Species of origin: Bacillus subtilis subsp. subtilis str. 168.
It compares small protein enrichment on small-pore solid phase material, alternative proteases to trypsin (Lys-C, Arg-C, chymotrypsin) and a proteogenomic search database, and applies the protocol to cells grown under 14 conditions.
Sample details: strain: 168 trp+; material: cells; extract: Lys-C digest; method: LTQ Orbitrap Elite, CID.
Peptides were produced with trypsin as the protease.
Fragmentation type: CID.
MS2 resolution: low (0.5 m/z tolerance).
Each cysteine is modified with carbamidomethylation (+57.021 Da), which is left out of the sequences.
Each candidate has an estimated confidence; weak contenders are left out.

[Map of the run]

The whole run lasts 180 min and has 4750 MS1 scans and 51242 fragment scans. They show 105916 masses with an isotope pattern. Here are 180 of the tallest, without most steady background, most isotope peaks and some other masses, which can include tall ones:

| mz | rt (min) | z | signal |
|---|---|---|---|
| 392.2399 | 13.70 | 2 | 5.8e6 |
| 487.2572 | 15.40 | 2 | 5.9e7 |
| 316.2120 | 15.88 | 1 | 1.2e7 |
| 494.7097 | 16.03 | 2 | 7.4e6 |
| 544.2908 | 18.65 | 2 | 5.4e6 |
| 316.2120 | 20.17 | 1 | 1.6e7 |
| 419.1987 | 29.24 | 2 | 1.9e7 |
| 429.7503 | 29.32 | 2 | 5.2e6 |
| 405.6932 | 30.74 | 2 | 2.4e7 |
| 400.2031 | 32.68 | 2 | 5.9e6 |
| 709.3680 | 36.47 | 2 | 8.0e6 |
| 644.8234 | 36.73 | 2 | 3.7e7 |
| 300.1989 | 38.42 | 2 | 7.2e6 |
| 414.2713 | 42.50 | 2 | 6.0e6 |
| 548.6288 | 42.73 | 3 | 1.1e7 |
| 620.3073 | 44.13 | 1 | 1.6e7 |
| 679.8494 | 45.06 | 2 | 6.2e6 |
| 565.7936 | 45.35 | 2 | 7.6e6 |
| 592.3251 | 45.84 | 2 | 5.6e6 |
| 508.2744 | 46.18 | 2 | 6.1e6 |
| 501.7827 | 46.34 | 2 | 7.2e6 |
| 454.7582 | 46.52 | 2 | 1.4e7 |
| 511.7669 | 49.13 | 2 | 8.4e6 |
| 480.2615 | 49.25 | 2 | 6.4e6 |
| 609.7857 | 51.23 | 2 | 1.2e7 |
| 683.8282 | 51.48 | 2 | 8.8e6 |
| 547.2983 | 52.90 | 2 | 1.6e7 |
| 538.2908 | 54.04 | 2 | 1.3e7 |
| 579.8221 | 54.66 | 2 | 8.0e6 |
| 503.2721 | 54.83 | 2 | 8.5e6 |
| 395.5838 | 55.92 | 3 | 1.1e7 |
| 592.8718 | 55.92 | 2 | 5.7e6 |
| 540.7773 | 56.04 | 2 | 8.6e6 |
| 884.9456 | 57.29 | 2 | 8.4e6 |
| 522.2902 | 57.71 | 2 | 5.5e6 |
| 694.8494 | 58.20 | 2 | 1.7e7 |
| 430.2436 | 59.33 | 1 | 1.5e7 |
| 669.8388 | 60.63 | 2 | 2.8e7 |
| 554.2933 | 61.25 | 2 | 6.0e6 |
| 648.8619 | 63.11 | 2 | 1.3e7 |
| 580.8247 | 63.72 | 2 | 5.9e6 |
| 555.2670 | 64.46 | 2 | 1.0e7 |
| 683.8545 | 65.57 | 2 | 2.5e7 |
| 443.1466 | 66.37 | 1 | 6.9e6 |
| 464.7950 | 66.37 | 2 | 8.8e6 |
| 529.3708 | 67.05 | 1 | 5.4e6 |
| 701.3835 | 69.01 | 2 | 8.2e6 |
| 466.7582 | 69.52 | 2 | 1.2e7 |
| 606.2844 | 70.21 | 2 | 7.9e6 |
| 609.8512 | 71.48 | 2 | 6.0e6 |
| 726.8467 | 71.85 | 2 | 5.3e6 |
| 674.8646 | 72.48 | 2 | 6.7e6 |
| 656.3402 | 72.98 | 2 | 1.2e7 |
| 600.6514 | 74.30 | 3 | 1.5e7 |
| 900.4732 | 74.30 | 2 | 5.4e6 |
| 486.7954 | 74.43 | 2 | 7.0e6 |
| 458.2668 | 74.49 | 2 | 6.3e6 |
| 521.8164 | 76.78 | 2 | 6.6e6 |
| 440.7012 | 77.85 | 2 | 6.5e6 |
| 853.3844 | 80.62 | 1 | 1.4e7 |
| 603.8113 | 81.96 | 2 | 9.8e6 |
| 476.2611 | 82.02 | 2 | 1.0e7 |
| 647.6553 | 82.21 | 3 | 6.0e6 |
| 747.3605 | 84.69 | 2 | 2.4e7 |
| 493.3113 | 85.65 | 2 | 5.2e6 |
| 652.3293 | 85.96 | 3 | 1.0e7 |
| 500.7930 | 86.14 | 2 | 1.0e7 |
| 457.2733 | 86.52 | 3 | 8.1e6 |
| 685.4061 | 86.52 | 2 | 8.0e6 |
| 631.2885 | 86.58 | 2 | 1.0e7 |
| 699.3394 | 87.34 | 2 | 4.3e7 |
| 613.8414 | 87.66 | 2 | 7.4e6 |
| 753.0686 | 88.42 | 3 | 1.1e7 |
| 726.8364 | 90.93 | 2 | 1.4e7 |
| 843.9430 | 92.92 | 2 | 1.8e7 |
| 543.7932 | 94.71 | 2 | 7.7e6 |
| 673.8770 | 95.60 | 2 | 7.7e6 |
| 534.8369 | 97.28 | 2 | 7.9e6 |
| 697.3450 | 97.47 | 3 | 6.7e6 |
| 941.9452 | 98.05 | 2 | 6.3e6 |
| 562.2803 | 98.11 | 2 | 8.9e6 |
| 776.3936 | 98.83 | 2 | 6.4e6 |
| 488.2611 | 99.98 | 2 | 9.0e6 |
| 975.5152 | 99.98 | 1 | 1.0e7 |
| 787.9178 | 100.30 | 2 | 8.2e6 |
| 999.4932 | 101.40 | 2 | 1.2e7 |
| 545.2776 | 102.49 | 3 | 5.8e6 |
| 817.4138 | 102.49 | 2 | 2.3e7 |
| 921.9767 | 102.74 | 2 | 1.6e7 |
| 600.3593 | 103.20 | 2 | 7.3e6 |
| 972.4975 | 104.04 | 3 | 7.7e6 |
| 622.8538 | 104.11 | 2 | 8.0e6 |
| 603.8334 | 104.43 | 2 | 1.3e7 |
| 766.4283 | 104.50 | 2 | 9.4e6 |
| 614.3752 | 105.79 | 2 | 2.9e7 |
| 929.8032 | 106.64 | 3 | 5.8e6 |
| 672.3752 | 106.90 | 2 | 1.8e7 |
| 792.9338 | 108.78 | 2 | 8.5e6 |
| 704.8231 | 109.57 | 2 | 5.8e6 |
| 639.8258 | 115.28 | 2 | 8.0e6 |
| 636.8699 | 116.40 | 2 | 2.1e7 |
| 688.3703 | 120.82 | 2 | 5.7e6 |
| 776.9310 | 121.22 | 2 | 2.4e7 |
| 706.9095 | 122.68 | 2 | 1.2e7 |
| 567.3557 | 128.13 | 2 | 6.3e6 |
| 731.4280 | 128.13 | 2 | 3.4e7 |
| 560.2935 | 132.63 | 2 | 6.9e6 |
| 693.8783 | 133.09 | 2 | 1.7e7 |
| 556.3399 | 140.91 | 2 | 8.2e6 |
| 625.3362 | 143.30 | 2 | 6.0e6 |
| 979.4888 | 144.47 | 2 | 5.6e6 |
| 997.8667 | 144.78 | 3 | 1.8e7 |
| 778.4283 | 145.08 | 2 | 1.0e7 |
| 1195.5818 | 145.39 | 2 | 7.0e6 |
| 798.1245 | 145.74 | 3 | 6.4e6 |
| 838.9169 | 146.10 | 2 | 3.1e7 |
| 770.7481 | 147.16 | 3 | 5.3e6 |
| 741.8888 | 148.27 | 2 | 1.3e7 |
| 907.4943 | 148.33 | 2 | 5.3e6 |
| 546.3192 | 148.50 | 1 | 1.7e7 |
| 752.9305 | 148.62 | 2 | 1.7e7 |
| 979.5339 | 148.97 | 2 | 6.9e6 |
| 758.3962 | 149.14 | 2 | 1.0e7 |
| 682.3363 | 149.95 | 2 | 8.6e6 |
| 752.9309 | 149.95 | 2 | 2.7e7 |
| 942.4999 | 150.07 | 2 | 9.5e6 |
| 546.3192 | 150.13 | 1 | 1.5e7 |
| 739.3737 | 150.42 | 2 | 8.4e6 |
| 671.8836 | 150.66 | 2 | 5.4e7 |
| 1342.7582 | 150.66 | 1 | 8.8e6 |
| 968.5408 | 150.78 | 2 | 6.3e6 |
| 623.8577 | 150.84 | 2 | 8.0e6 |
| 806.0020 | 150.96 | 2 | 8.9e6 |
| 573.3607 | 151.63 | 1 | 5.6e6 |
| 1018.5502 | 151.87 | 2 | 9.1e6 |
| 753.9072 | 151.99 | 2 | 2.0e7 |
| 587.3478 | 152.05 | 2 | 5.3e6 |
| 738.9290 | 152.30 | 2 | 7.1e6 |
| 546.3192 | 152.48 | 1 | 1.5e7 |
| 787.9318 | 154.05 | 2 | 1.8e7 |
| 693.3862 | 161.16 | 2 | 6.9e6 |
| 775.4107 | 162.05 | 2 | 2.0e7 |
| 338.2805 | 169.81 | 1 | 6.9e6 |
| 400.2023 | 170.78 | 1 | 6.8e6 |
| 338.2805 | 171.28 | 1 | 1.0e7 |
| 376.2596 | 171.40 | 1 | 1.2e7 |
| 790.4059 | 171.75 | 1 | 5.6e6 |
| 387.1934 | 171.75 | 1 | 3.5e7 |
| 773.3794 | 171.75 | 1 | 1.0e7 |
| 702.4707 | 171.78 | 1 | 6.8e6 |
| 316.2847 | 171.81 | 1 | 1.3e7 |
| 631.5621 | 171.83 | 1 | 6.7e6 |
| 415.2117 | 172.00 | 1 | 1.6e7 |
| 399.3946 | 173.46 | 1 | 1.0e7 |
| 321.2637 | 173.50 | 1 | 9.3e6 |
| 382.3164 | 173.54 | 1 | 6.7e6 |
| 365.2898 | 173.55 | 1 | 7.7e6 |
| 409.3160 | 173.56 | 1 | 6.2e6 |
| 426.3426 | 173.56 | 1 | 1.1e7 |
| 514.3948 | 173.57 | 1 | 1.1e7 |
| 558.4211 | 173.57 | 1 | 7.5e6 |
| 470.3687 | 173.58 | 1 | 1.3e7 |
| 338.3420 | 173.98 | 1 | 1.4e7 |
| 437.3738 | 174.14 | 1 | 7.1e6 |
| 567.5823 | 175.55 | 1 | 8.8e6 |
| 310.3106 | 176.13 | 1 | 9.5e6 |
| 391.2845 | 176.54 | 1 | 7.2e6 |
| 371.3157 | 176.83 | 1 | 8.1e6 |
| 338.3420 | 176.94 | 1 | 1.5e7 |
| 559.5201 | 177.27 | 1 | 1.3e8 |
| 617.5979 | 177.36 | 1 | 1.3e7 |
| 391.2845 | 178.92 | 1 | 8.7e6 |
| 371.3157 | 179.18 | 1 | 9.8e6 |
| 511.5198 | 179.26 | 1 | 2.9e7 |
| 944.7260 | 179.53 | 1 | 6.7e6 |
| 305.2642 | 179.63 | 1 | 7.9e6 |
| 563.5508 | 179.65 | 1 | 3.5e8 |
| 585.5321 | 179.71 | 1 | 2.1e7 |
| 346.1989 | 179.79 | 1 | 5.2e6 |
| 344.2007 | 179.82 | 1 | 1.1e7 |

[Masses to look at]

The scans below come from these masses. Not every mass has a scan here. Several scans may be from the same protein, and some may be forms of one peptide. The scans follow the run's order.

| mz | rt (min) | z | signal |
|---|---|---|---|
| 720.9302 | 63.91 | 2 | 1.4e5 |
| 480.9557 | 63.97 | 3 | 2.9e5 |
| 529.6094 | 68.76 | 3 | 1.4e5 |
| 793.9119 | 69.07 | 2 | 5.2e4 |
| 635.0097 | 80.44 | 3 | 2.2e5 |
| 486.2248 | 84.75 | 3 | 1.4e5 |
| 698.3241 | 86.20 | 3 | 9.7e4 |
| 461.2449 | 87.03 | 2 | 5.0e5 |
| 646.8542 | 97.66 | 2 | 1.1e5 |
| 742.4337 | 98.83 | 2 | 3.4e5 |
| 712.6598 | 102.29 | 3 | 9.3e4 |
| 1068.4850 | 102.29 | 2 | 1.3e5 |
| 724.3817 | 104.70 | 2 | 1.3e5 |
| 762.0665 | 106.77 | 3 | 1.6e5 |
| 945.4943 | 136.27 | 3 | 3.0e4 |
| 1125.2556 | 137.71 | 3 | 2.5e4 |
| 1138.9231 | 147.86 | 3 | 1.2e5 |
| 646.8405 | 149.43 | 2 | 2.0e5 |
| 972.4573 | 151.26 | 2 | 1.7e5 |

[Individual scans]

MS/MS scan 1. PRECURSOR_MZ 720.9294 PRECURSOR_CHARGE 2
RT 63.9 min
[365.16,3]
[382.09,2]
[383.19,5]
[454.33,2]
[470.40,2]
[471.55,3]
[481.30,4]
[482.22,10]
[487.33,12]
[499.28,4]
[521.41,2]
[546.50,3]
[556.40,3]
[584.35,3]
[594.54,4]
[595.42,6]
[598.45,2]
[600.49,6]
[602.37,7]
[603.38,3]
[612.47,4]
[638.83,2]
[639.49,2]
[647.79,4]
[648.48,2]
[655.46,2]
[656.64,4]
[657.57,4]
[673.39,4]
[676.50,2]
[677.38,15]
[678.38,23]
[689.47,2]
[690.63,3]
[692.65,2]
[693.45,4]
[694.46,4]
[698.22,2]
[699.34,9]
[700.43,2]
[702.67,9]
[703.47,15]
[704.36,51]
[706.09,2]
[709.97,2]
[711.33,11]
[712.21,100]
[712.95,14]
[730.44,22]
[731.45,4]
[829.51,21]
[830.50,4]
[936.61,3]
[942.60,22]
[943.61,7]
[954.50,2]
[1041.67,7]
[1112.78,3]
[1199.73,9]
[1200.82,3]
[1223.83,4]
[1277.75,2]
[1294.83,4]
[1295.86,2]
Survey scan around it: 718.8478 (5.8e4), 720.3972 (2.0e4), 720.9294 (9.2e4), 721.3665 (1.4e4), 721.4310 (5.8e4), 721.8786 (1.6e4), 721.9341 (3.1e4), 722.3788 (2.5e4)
Best candidate: QISAVIVGADRIAK, probability 99%
From: Methylthioribose-1-phosphate isomerase (mtnA, O31662)
Matched peaks: 383.19 b4-NH3, 470.40 y4-NH3, 481.30 b5-H2O, 482.22 b5-NH3, 487.33 y4, 499.28 b5, 595.42 b6-NH3, 600.49 y12 2+, 602.37 y5, 603.38 y5 M+1, 612.47 b6, 655.46 y6-H2O, 673.39 y6, 693.45 b7-H2O, 694.46 b7-NH3, 711.33 b7, 712.21 parent-H2O 2+, 730.44 y7, 731.45 y7 M+1, 829.51 y8, 830.50 y8 M+1, 936.61 b10-H2O, 942.60 y9, 943.61 y9 M+1, 954.50 b10, 1041.67 y10, 1112.78 y11, 1199.73 y12, 1200.82 y12 M+1, 1223.83 b12, 1277.75 b13-NH3

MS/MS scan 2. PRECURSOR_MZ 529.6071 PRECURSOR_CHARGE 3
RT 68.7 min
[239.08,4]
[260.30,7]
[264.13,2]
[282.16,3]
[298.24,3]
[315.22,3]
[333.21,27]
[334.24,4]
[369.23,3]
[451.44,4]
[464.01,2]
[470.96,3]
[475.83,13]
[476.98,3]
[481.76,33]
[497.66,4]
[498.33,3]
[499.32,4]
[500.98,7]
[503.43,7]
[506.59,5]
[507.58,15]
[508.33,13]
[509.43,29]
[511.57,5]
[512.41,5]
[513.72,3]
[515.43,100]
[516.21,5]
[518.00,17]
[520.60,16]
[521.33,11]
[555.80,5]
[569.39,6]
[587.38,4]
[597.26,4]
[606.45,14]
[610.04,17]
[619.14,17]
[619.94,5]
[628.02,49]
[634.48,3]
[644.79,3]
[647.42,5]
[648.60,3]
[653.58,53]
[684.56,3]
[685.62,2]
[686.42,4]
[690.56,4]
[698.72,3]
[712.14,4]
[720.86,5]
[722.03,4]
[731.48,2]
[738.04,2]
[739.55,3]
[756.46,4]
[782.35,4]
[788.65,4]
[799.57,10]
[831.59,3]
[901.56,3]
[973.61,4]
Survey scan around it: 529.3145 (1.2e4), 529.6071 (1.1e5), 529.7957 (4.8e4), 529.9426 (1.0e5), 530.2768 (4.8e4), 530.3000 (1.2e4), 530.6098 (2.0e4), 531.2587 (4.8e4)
Best candidate: [+43.0058]-THSFAVPRSVEWK, probability 90%
From: Methylthioribose-1-phosphate isomerase (mtnA, O31662)
Matched peaks: 264.13 b2-H2O, 282.16 b2, 333.21 y2, 369.23 b3, 451.44 y7 2+, 481.76 y12 3+, 500.98 y8 2+, 587.38 b5, 610.04 y10 2+, 628.02 b11 2+, 653.58 y11 2+, 686.42 b6, 720.86 b12 2+, 901.56 y7

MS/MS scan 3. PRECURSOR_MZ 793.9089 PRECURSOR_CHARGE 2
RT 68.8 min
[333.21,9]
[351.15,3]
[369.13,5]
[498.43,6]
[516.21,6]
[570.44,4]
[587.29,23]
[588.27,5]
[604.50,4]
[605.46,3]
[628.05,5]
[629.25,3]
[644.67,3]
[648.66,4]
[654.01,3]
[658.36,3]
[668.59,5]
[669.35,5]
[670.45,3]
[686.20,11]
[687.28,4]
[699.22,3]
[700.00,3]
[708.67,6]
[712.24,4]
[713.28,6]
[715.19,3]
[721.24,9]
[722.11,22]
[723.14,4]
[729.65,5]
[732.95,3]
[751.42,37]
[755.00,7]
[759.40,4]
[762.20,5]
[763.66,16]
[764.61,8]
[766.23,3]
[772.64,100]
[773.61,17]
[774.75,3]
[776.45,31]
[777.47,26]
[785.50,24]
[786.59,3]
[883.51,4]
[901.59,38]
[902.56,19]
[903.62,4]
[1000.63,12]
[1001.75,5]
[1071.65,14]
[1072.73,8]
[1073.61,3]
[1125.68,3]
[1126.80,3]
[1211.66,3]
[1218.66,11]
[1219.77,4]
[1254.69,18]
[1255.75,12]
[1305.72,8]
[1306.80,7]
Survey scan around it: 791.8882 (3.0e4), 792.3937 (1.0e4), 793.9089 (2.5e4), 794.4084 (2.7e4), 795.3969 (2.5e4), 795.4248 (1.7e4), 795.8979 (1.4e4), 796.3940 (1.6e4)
Same neutral mass as scan 2, at another charge and at about the same time. Recurring here: scan 2's b3, b5, y2 and y7.
Best candidate: [+43.0058]-THSFAVPRSVEWK, probability 90%
From: Methylthioribose-1-phosphate isomerase (mtnA, O31662)
Matched peaks: 333.21 y2, 351.15 b3-H2O, 369.13 b3, 516.21 b4, 587.29 b5, 588.27 b5 M+1, 658.36 a6, 722.11 y12 2+, 883.51 y7-H2O, 901.59 y7, 902.56 y7 M+1, 1000.63 y8, 1001.75 y8 M+1, 1071.65 y9, 1072.73 y9 M+1, 1125.68 b10, 1218.66 y10, 1219.77 y10 M+1, 1254.69 b11, 1255.75 b11 M+1, 1305.72 y11, 1306.80 y11 M+1

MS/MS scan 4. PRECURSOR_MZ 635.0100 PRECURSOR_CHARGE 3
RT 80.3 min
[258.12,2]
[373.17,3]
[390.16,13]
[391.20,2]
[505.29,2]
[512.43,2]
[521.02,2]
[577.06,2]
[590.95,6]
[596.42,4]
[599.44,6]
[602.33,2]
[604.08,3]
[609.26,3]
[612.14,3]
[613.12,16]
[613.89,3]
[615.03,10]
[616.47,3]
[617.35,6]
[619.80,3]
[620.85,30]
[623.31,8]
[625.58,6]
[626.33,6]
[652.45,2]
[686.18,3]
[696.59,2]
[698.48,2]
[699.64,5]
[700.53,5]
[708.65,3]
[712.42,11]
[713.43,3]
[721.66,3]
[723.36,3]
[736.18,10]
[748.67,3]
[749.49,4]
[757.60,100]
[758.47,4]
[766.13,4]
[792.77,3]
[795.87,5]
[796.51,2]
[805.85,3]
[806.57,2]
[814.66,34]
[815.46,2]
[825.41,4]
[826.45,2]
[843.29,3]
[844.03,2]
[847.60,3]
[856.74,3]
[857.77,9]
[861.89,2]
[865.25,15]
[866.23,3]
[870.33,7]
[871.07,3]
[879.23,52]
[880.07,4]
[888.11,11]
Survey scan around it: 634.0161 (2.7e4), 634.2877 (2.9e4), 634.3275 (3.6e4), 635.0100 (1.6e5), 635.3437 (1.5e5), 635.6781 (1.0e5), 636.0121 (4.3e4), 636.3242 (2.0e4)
Best candidate: [+43.0058]-LRAQSILQARAFDNEK, probability 80%
From: Thioredoxin reductase (trxB, P80880), if the peptide is right
Matched peaks: 390.16 y3, 391.20 y3 M+1, 505.29 y4, 599.44 b5, 712.42 b6, 713.43 b6 M+1, 723.36 y6, 757.60 b13 2+, 814.66 b14 2+, 825.41 b7, 826.45 b7 M+1, 865.25 y15-H2O 2+ or y15-NH3 2+, 879.23 y7 or b15 2+

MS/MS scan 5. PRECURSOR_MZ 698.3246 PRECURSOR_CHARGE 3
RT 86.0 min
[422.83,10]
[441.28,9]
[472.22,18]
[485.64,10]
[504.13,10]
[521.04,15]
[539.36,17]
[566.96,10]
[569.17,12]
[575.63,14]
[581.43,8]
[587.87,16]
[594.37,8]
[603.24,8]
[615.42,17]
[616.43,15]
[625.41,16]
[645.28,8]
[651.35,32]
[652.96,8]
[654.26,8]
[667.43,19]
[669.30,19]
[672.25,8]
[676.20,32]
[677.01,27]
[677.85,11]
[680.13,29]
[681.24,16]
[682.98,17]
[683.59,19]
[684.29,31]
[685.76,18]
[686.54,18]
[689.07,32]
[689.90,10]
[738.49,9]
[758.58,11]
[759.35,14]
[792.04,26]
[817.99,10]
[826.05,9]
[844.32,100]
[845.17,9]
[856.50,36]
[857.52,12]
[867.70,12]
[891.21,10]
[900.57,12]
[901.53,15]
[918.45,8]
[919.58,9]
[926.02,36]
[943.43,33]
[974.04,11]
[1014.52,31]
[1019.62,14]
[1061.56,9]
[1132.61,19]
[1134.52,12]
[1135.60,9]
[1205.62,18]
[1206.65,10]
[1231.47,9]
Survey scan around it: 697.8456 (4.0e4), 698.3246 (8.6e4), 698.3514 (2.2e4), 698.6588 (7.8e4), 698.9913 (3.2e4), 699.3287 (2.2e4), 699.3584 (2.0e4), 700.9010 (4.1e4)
Best candidate: ELGGRGVSYCAVCDGAFFK, probability 99%
From: Thioredoxin reductase (trxB, P80880)
Matched peaks: 422.83 y7 2+, 441.28 y3, 472.22 y8 2+, 569.17 y5, 587.87 y10 2+, 625.41 b12 2+, 651.35 b7-H2O, 669.30 b7 or y11 2+, 684.29 y6, 817.99 b16-H2O 2+, 844.32 y7, 845.17 y7 M+1, 900.57 b17 2+, 926.02 y17 2+, 943.43 y8, 1014.52 y9

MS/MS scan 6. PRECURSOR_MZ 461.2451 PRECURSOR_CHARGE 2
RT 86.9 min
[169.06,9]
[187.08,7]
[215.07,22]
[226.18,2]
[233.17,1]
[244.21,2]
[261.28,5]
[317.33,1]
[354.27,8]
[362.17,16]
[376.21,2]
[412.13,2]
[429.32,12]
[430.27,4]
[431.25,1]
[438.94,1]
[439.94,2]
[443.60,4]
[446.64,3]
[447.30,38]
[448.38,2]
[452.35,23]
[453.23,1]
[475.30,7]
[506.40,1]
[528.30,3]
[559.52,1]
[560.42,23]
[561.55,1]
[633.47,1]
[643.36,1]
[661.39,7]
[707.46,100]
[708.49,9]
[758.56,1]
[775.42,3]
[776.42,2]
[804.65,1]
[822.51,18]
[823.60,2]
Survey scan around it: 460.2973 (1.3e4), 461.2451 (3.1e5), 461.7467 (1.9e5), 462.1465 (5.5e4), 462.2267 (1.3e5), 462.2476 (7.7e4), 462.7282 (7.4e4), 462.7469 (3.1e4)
Best candidate: VDFLWNK, probability 99%
From: Thioredoxin reductase (trxB, P80880)
Matched peaks: 187.08 a2, 215.07 b2, 244.21 y2-NH3, 261.28 y2, 354.27 y5 2+, 362.17 b3, 429.32 y3-H2O, 447.30 y3, 448.38 y3 M+1, 452.35 parent-H2O 2+, 475.30 b4, 560.42 y4, 561.55 y4 M+1, 661.39 b5, 707.46 y5, 708.49 y5 M+1, 775.42 b6, 822.51 y6, 823.60 y6 M+1

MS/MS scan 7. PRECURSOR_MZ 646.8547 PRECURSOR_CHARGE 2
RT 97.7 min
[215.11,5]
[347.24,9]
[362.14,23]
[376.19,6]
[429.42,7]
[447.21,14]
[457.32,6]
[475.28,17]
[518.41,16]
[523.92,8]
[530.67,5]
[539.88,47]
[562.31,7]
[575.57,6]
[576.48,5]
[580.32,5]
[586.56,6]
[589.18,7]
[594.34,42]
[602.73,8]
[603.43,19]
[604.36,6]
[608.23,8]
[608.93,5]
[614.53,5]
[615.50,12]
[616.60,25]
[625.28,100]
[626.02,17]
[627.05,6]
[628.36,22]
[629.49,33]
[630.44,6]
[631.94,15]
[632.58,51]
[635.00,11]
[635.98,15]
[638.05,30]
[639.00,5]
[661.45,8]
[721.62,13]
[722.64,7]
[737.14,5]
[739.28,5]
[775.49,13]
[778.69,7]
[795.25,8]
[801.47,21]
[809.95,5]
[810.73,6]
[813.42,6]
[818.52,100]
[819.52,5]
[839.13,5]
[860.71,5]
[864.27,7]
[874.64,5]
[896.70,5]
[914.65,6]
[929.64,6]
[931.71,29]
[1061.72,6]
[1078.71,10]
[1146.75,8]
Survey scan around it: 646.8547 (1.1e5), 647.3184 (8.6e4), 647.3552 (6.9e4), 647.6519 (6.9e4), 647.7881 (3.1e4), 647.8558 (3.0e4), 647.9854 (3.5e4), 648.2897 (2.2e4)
Compared with scan 6, this peptide measures about 371.22 Da heavier. The peaks in common include that scan's b2, b3, b4, b5 and b6. Shifted by that mass, divided by the ion's charge: that scan's y2 to 632.58 (y5 here), y3 to 818.52 (y6 here), y4 to 931.71 (y7 here), y5 to 1078.71 (y8 here), y5 2+ to 539.88 (y8 2+ here).
Best candidate: VDFLWNK[+43.0058]TVK, probability 90%
From: Thioredoxin reductase (trxB, P80880)
Matched peaks: 215.11 b2, 347.24 y3, 362.14 b3, 447.21 a4, 457.32 b4-H2O, 475.28 b4, 518.41 y4, 539.88 y8 2+, 614.53 y5-H2O, 615.50 y5-NH3, 632.58 y5, 638.05 parent-H2O 2+, 661.45 b5, 775.49 b6, 801.47 y6-NH3, 818.52 y6, 819.52 y6 M+1, 914.65 y7-NH3, 929.64 b7-NH3, 931.71 y7, 1061.72 y8-NH3, 1078.71 y8, 1146.75 b9

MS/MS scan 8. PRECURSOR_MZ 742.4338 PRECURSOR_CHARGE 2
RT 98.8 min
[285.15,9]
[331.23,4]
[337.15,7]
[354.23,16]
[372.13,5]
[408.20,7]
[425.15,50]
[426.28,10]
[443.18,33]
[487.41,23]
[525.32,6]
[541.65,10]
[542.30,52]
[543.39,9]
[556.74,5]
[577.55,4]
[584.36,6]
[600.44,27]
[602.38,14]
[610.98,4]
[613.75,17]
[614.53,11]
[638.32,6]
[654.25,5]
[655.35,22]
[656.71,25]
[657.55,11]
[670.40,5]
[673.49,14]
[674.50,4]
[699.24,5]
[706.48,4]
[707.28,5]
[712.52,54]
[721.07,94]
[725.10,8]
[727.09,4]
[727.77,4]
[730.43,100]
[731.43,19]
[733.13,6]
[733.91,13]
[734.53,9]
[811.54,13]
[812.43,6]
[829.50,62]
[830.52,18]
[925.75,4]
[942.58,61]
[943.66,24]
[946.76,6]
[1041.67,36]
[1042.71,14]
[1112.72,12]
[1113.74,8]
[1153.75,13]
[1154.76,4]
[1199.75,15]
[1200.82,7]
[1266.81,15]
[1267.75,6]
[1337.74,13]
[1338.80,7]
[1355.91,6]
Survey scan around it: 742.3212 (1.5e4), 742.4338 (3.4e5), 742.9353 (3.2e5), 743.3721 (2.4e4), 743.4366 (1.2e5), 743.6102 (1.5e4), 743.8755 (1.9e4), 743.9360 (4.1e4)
Relative to scan 1, the neutral mass is about 43.01 Da heavier. The peaks in common include scan 1's y6, y7, y8, y9, y10, y11, y12 and y12 2+. Moved by the same mass: scan 1's b5 to 542.30, b6 to 655.35, b12 to 1266.81.
Best candidate: [+43.0058]-QISAVIVGADRIAK, probability 90%
From: Methylthioribose-1-phosphate isomerase (mtnA, O31662)
Matched peaks: 285.15 b2, 331.23 y3, 354.23 b3-H2O, 372.13 b3, 425.15 b4-H2O, 443.18 b4, 487.41 y4, 525.32 b5-NH3, 542.30 b5, 543.39 b5 M+1, 584.36 y5-H2O, 600.44 y12 2+, 602.38 y5, 638.32 b6-NH3, 655.35 b6, 673.49 y6, 674.50 y6 M+1, 730.43 y7, 731.43 y7 M+1, 811.54 b8 or y8-H2O, 829.50 y8, 830.52 y8 M+1, 942.58 y9, 943.66 y9 M+1, 1041.67 y10, 1042.71 y10 M+1, 1112.72 y11, 1113.74 y11 M+1, 1153.75 b11, 1154.76 b11 M+1, 1199.75 y12, 1200.82 y12 M+1, 1266.81 b12, 1267.75 b12 M+1, 1337.74 b13, 1338.80 b13 M+1

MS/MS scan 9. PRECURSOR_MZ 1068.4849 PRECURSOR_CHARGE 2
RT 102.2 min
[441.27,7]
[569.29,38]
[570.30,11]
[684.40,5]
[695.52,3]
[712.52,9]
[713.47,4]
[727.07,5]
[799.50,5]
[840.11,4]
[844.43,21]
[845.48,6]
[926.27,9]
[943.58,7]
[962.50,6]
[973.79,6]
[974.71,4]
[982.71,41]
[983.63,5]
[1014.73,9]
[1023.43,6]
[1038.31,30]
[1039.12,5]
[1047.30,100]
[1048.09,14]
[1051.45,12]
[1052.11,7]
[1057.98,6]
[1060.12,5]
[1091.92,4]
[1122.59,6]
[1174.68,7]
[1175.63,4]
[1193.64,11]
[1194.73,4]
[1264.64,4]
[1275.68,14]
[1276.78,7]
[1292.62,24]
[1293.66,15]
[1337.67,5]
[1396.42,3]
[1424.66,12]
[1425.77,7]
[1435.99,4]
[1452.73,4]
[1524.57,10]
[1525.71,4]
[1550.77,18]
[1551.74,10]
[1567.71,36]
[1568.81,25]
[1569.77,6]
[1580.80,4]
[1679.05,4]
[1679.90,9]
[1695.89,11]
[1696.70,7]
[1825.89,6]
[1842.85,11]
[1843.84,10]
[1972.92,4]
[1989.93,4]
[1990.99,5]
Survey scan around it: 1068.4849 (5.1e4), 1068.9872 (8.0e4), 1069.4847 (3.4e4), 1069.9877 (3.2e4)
Compared with scan 5, this peptide measures about 43.00 Da heavier. Shared peaks include scan 5's y3, y5, y7, y8, y9 and y17 2+.
Best candidate: [+43.0058]-ELGGRGVSYCAVCDGAFFK, probability 85%
From: Thioredoxin reductase (trxB, P80880)
Matched peaks: 441.27 y3, 569.29 y5, 570.30 y5 M+1, 695.52 b7-NH3, 712.52 b7, 713.47 b7 M+1, 799.50 b8, 844.43 y7, 845.48 y7 M+1, 926.27 y17 2+, 943.58 y8, 962.50 b9, 982.71 y18 2+, 1014.73 y9, 1122.59 b10, 1174.68 y10, 1193.64 b11, 1194.73 b11 M+1, 1264.64 a12, 1275.68 b12-NH3, 1276.78 b12-NH3 M+1, 1292.62 b12, 1293.66 b12 M+1, 1337.67 y11, 1424.66 y12, 1425.77 y12 M+1, 1452.73 b13, 1550.77 b14-NH3, 1551.74 b14-NH3 M+1, 1567.71 b14, 1568.81 b14 M+1, 1580.80 y14, 1695.89 b16, 1696.70 b16 M+1, 1825.89 b17-NH3, 1842.85 b17, 1843.84 b17 M+1, 1972.92 b18-NH3, 1989.93 b18, 1990.99 b18 M+1

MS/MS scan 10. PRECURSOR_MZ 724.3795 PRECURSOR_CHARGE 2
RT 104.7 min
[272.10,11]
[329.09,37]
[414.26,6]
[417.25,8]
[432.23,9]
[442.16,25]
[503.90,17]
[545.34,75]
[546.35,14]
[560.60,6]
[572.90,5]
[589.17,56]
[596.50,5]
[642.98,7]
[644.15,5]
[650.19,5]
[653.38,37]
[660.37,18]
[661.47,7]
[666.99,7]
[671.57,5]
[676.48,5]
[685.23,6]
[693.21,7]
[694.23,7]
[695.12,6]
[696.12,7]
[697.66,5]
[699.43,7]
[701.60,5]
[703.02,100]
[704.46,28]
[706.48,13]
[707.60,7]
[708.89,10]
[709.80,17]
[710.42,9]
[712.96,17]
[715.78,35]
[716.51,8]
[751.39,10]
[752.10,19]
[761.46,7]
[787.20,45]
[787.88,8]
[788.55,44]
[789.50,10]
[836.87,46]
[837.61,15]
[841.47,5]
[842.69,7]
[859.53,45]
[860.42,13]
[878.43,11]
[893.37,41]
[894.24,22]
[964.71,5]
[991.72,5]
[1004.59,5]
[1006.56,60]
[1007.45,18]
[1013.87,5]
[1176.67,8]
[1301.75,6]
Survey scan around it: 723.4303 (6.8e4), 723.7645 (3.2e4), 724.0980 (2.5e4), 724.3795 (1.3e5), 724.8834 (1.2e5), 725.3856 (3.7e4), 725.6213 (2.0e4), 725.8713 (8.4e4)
Best candidate: [+43.0058]-VEGIFAAGDIREK, probability 90%
From: Thioredoxin reductase (trxB, P80880)
Matched peaks: 272.10 b2, 329.09 b3, 432.23 y3, 442.16 b4, 503.90 y9 2+, 545.34 y4, 546.35 y4 M+1, 560.60 y10 2+, 589.17 b5 or y11 2+, 653.38 y12 2+, 660.37 y5 or b6, 699.43 y6-H2O, 715.78 parent-H2O 2+, 788.55 y7, 789.50 y7 M+1, 841.47 y8-H2O, 859.53 y8, 860.42 y8 M+1, 1006.56 y9, 1007.45 y9 M+1, 1176.67 y11, 1301.75 b12

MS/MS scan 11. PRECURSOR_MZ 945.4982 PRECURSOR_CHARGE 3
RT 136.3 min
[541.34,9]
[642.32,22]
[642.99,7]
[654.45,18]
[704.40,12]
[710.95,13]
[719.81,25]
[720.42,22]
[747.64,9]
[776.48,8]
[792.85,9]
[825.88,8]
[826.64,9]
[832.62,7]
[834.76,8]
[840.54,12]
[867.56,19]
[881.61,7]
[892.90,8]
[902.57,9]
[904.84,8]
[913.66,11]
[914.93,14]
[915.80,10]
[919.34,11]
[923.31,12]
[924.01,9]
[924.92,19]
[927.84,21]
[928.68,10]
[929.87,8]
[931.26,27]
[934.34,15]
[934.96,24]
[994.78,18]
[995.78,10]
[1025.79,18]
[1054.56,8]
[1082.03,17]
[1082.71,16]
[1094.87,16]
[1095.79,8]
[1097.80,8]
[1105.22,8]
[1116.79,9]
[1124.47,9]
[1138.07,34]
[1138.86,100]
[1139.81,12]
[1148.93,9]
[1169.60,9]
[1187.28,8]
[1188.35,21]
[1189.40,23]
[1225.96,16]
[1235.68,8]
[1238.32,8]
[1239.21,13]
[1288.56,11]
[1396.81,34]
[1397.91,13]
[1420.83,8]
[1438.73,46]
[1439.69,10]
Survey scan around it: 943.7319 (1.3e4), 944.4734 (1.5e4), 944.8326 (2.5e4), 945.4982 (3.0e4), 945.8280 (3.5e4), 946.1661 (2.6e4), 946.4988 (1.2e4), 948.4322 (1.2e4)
Best candidate: [+43.0058]-ETAITILNQQKLPDETEYLELTTK, probability 70%
From: Methylthioribose-1-phosphate isomerase (mtnA, O31662), if the peptide is right
Matched peaks: 541.34 b5-H2O, 654.45 b6-H2O, 704.40 y6, 719.81 y12 2+, 747.64 b13 2+, 776.48 y13 2+, 840.54 y14 2+, 867.56 y7, 881.61 b8-H2O, 904.84 y15 2+, 1025.79 y17 2+, 1082.03 y18 2+, 1097.80 y9, 1138.86 y19 2+, 1187.28 b20 2+, 1189.40 y20 2+, 1396.81 b12, 1397.91 b12 M+1, 1420.83 y12-H2O, 1438.73 y12, 1439.69 y12 M+1

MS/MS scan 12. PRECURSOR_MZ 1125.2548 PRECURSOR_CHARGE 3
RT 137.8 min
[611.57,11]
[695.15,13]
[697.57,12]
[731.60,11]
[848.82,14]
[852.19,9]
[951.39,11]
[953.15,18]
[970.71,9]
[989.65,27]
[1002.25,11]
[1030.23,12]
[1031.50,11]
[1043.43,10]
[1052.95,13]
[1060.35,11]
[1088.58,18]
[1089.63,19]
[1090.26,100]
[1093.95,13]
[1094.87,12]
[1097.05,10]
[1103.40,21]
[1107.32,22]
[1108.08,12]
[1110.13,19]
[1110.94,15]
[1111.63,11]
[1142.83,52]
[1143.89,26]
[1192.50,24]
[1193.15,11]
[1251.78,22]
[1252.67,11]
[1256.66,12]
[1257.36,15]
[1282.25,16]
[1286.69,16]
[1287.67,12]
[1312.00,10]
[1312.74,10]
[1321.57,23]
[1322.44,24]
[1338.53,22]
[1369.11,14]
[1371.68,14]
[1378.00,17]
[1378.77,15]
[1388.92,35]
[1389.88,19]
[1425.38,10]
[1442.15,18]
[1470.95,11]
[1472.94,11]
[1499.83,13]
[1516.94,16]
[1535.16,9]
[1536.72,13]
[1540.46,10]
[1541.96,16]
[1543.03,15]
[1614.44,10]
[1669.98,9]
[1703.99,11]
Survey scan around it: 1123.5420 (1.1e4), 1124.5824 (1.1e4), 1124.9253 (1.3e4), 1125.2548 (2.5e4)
Best candidate: SLRQIVTATGDGSIAAQSVQHYVEELQETLK isolated at M+2, probability 98%
From: Thioredoxin reductase (trxB, P80880)
Matched peaks: 695.15 y11 2+, 697.57 b6, 731.60 y6, 852.19 y14 2+, 970.71 b9, 989.65 y8, 1088.58 y9, 1142.83 b11 or b22 2+, 1192.50 b23 2+, 1251.78 y10, 1252.67 y10 M+1, 1256.66 b24 2+, 1286.69 b13, 1321.57 b25 2+, 1338.53 y25 2+, 1378.00 b26 2+, 1388.92 y11, 1389.88 y11 M+1, 1442.15 b27 2+, 1470.95 b15, 1516.94 y12, 1541.96 b16, 1543.03 b16 M+1, 1669.98 b17

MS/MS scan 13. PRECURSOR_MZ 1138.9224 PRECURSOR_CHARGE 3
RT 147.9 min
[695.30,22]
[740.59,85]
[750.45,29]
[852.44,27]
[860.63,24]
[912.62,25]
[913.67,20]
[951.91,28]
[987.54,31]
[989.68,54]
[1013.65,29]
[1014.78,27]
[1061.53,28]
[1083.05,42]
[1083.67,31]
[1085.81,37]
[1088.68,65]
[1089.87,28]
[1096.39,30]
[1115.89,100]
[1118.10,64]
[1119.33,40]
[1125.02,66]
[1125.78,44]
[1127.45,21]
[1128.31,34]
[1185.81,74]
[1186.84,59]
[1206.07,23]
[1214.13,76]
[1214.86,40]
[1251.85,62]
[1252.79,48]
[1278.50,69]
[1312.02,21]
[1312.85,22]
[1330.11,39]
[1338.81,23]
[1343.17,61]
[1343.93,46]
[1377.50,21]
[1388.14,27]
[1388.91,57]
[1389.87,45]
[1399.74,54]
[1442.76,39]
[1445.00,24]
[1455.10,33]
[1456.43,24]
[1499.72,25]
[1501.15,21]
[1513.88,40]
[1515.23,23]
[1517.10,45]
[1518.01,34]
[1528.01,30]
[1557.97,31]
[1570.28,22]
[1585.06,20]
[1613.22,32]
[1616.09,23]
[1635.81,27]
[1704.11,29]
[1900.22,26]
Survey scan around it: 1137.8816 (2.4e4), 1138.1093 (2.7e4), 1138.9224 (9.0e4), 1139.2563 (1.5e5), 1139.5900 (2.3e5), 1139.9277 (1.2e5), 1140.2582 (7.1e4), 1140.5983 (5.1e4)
Best candidate: [+43.0058]-SLRQIVTATGDGSIAAQSVQHYVEELQETLK, probability 60%
From: Thioredoxin reductase (trxB, P80880), if the peptide is right
Matched peaks: 695.30 y11 2+, 740.59 b6, 860.63 y7, 912.62 b8, 951.91 y16 2+, 989.68 y8, 1013.65 b9, 1083.05 b21 2+, 1088.68 y9, 1089.87 y9 M+1, 1115.89 y20 2+, 1185.81 b11, 1186.84 b11 M+1, 1251.85 y10, 1252.79 y10 M+1, 1278.50 b24 2+, 1312.85 b13-NH3, 1388.14 y26 2+, 1388.91 y11, 1389.87 y11 M+1, 1442.76 b14, 1513.88 b15, 1517.10 y12, 1518.01 y12 M+1, 1528.01 b28 2+, 1585.06 b16, 1616.09 y13

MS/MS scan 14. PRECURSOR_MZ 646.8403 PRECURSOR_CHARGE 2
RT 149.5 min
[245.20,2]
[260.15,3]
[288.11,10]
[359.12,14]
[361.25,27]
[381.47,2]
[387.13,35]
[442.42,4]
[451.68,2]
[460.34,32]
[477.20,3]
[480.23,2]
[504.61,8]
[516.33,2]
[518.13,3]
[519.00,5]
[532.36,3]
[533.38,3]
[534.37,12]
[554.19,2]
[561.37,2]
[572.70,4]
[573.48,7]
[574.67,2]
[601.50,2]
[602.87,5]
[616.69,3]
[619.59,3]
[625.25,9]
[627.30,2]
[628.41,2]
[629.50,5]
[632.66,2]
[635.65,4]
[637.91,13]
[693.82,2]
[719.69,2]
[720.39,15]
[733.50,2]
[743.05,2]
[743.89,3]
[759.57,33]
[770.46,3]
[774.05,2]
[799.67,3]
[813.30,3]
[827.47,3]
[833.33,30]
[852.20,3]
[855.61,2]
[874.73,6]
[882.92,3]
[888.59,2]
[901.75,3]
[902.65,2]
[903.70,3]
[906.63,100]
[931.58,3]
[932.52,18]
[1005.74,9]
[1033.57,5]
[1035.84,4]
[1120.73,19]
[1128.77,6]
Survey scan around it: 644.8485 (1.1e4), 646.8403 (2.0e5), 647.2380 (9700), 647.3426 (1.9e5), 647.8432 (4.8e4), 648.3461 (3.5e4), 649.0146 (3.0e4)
Best candidate: [+43.0058]-EDVFDAIVTLK, probability 90%
From: Methylthioribose-1-phosphate isomerase (mtnA, O31662)
Matched peaks: 288.11 b2, 359.12 a3, 361.25 y3, 387.13 b3, 442.42 y4-H2O, 460.34 y4, 516.33 b4-H2O, 534.37 b4, 573.48 y5, 574.67 y5 M+1, 637.91 parent-H2O 2+, 720.39 b6, 759.57 y7, 833.33 b7, 888.59 y8-H2O, 906.63 y8, 932.52 b8, 1005.74 y9, 1033.57 b9, 1120.73 y10

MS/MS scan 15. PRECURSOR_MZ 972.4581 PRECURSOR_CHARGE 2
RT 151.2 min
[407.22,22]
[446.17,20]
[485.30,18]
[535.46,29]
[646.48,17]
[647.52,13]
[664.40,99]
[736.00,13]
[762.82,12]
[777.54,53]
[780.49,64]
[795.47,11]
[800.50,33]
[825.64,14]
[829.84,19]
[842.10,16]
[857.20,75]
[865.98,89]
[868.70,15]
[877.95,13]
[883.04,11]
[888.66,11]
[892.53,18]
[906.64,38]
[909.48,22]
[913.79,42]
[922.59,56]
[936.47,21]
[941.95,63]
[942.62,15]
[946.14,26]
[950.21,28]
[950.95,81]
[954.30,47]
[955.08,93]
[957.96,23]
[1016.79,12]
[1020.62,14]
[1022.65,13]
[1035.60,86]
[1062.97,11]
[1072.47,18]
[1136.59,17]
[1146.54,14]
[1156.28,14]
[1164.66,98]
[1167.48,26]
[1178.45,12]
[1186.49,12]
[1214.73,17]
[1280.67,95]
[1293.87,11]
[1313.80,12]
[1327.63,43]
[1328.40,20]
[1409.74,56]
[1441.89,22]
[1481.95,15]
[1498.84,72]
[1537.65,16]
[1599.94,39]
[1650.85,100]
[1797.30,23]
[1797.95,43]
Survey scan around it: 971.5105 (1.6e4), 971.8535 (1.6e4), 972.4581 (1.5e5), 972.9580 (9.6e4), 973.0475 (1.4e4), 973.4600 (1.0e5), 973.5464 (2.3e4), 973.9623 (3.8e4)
Best candidate: [+43.0058]-GIMTGNYEEEIEQLFK, probability 85%
From: Methylthioribose-1-phosphate isomerase (mtnA, O31662)
Matched peaks: 485.30 b5-H2O, 535.46 y4, 646.48 y5-H2O, 664.40 y5 or y10 2+, 777.54 y6, 780.49 b7, 800.50 y13 2+, 865.98 y14 2+, 888.66 y7-H2O, 892.53 b8-NH3, 906.64 y7, 909.48 b8, 922.59 y15 2+, 1020.62 b9-H2O, 1035.60 y8, 1164.66 y9, 1167.48 b10, 1280.67 b11, 1327.63 y10, 1409.74 b12, 1441.89 y11, 1498.84 y12, 1537.65 b13, 1599.94 y13, 1650.85 b14, 1797.95 b15

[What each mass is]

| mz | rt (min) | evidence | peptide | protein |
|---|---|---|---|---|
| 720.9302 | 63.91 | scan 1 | QISAVIVGADRIAK | mtnA |
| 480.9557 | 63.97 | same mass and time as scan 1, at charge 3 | QISAVIVGADRIAK | mtnA |
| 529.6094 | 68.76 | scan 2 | [+43.0058]-THSFAVPRSVEWK | mtnA |
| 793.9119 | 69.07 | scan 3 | [+43.0058]-THSFAVPRSVEWK | mtnA |
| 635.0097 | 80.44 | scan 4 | [+43.0058]-LRAQSILQARAFDNEK (uncertain) | trxB, if the peptide is right |
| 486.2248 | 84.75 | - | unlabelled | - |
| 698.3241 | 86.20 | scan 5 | ELGGRGVSYCAVCDGAFFK | trxB |
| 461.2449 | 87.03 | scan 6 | VDFLWNK | trxB |
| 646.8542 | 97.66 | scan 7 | VDFLWNK[+43.0058]TVK | trxB |
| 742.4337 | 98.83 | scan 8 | [+43.0058]-QISAVIVGADRIAK | mtnA |
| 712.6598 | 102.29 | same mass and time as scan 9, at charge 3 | [+43.0058]-ELGGRGVSYCAVCDGAFFK | trxB |
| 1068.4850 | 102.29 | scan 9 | [+43.0058]-ELGGRGVSYCAVCDGAFFK | trxB |
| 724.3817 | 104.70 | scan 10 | [+43.0058]-VEGIFAAGDIREK | trxB |
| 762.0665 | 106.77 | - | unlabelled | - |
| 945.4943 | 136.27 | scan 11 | [+43.0058]-ETAITILNQQKLPDETEYLELTTK (uncertain) | mtnA, if the peptide is right |
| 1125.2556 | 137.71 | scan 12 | SLRQIVTATGDGSIAAQSVQHYVEELQETLK isolated at M+2 | trxB |
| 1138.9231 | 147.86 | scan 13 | [+43.0058]-SLRQIVTATGDGSIAAQSVQHYVEELQETLK (uncertain) | trxB, if the peptide is right |
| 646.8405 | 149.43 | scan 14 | [+43.0058]-EDVFDAIVTLK | mtnA |
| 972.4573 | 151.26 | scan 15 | [+43.0058]-GIMTGNYEEEIEQLFK | mtnA |

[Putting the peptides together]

- Scans 1, 2, 3, 8, 14 and 15: 4 peptides of Methylthioribose-1-phosphate isomerase (mtnA, O31662). These scans cover residues 2-14, 39-49, 231-244 and 333-348 of its 353 residues. Scan 11 may belong here too.
- Scans 5, 6, 7, 9, 10 and 12: 5 peptides of Thioredoxin reductase (trxB, P80880). These scans cover residues 126-144, 196-205 and 270-313 of its 316 residues. Scans 4 and 13 may belong here too.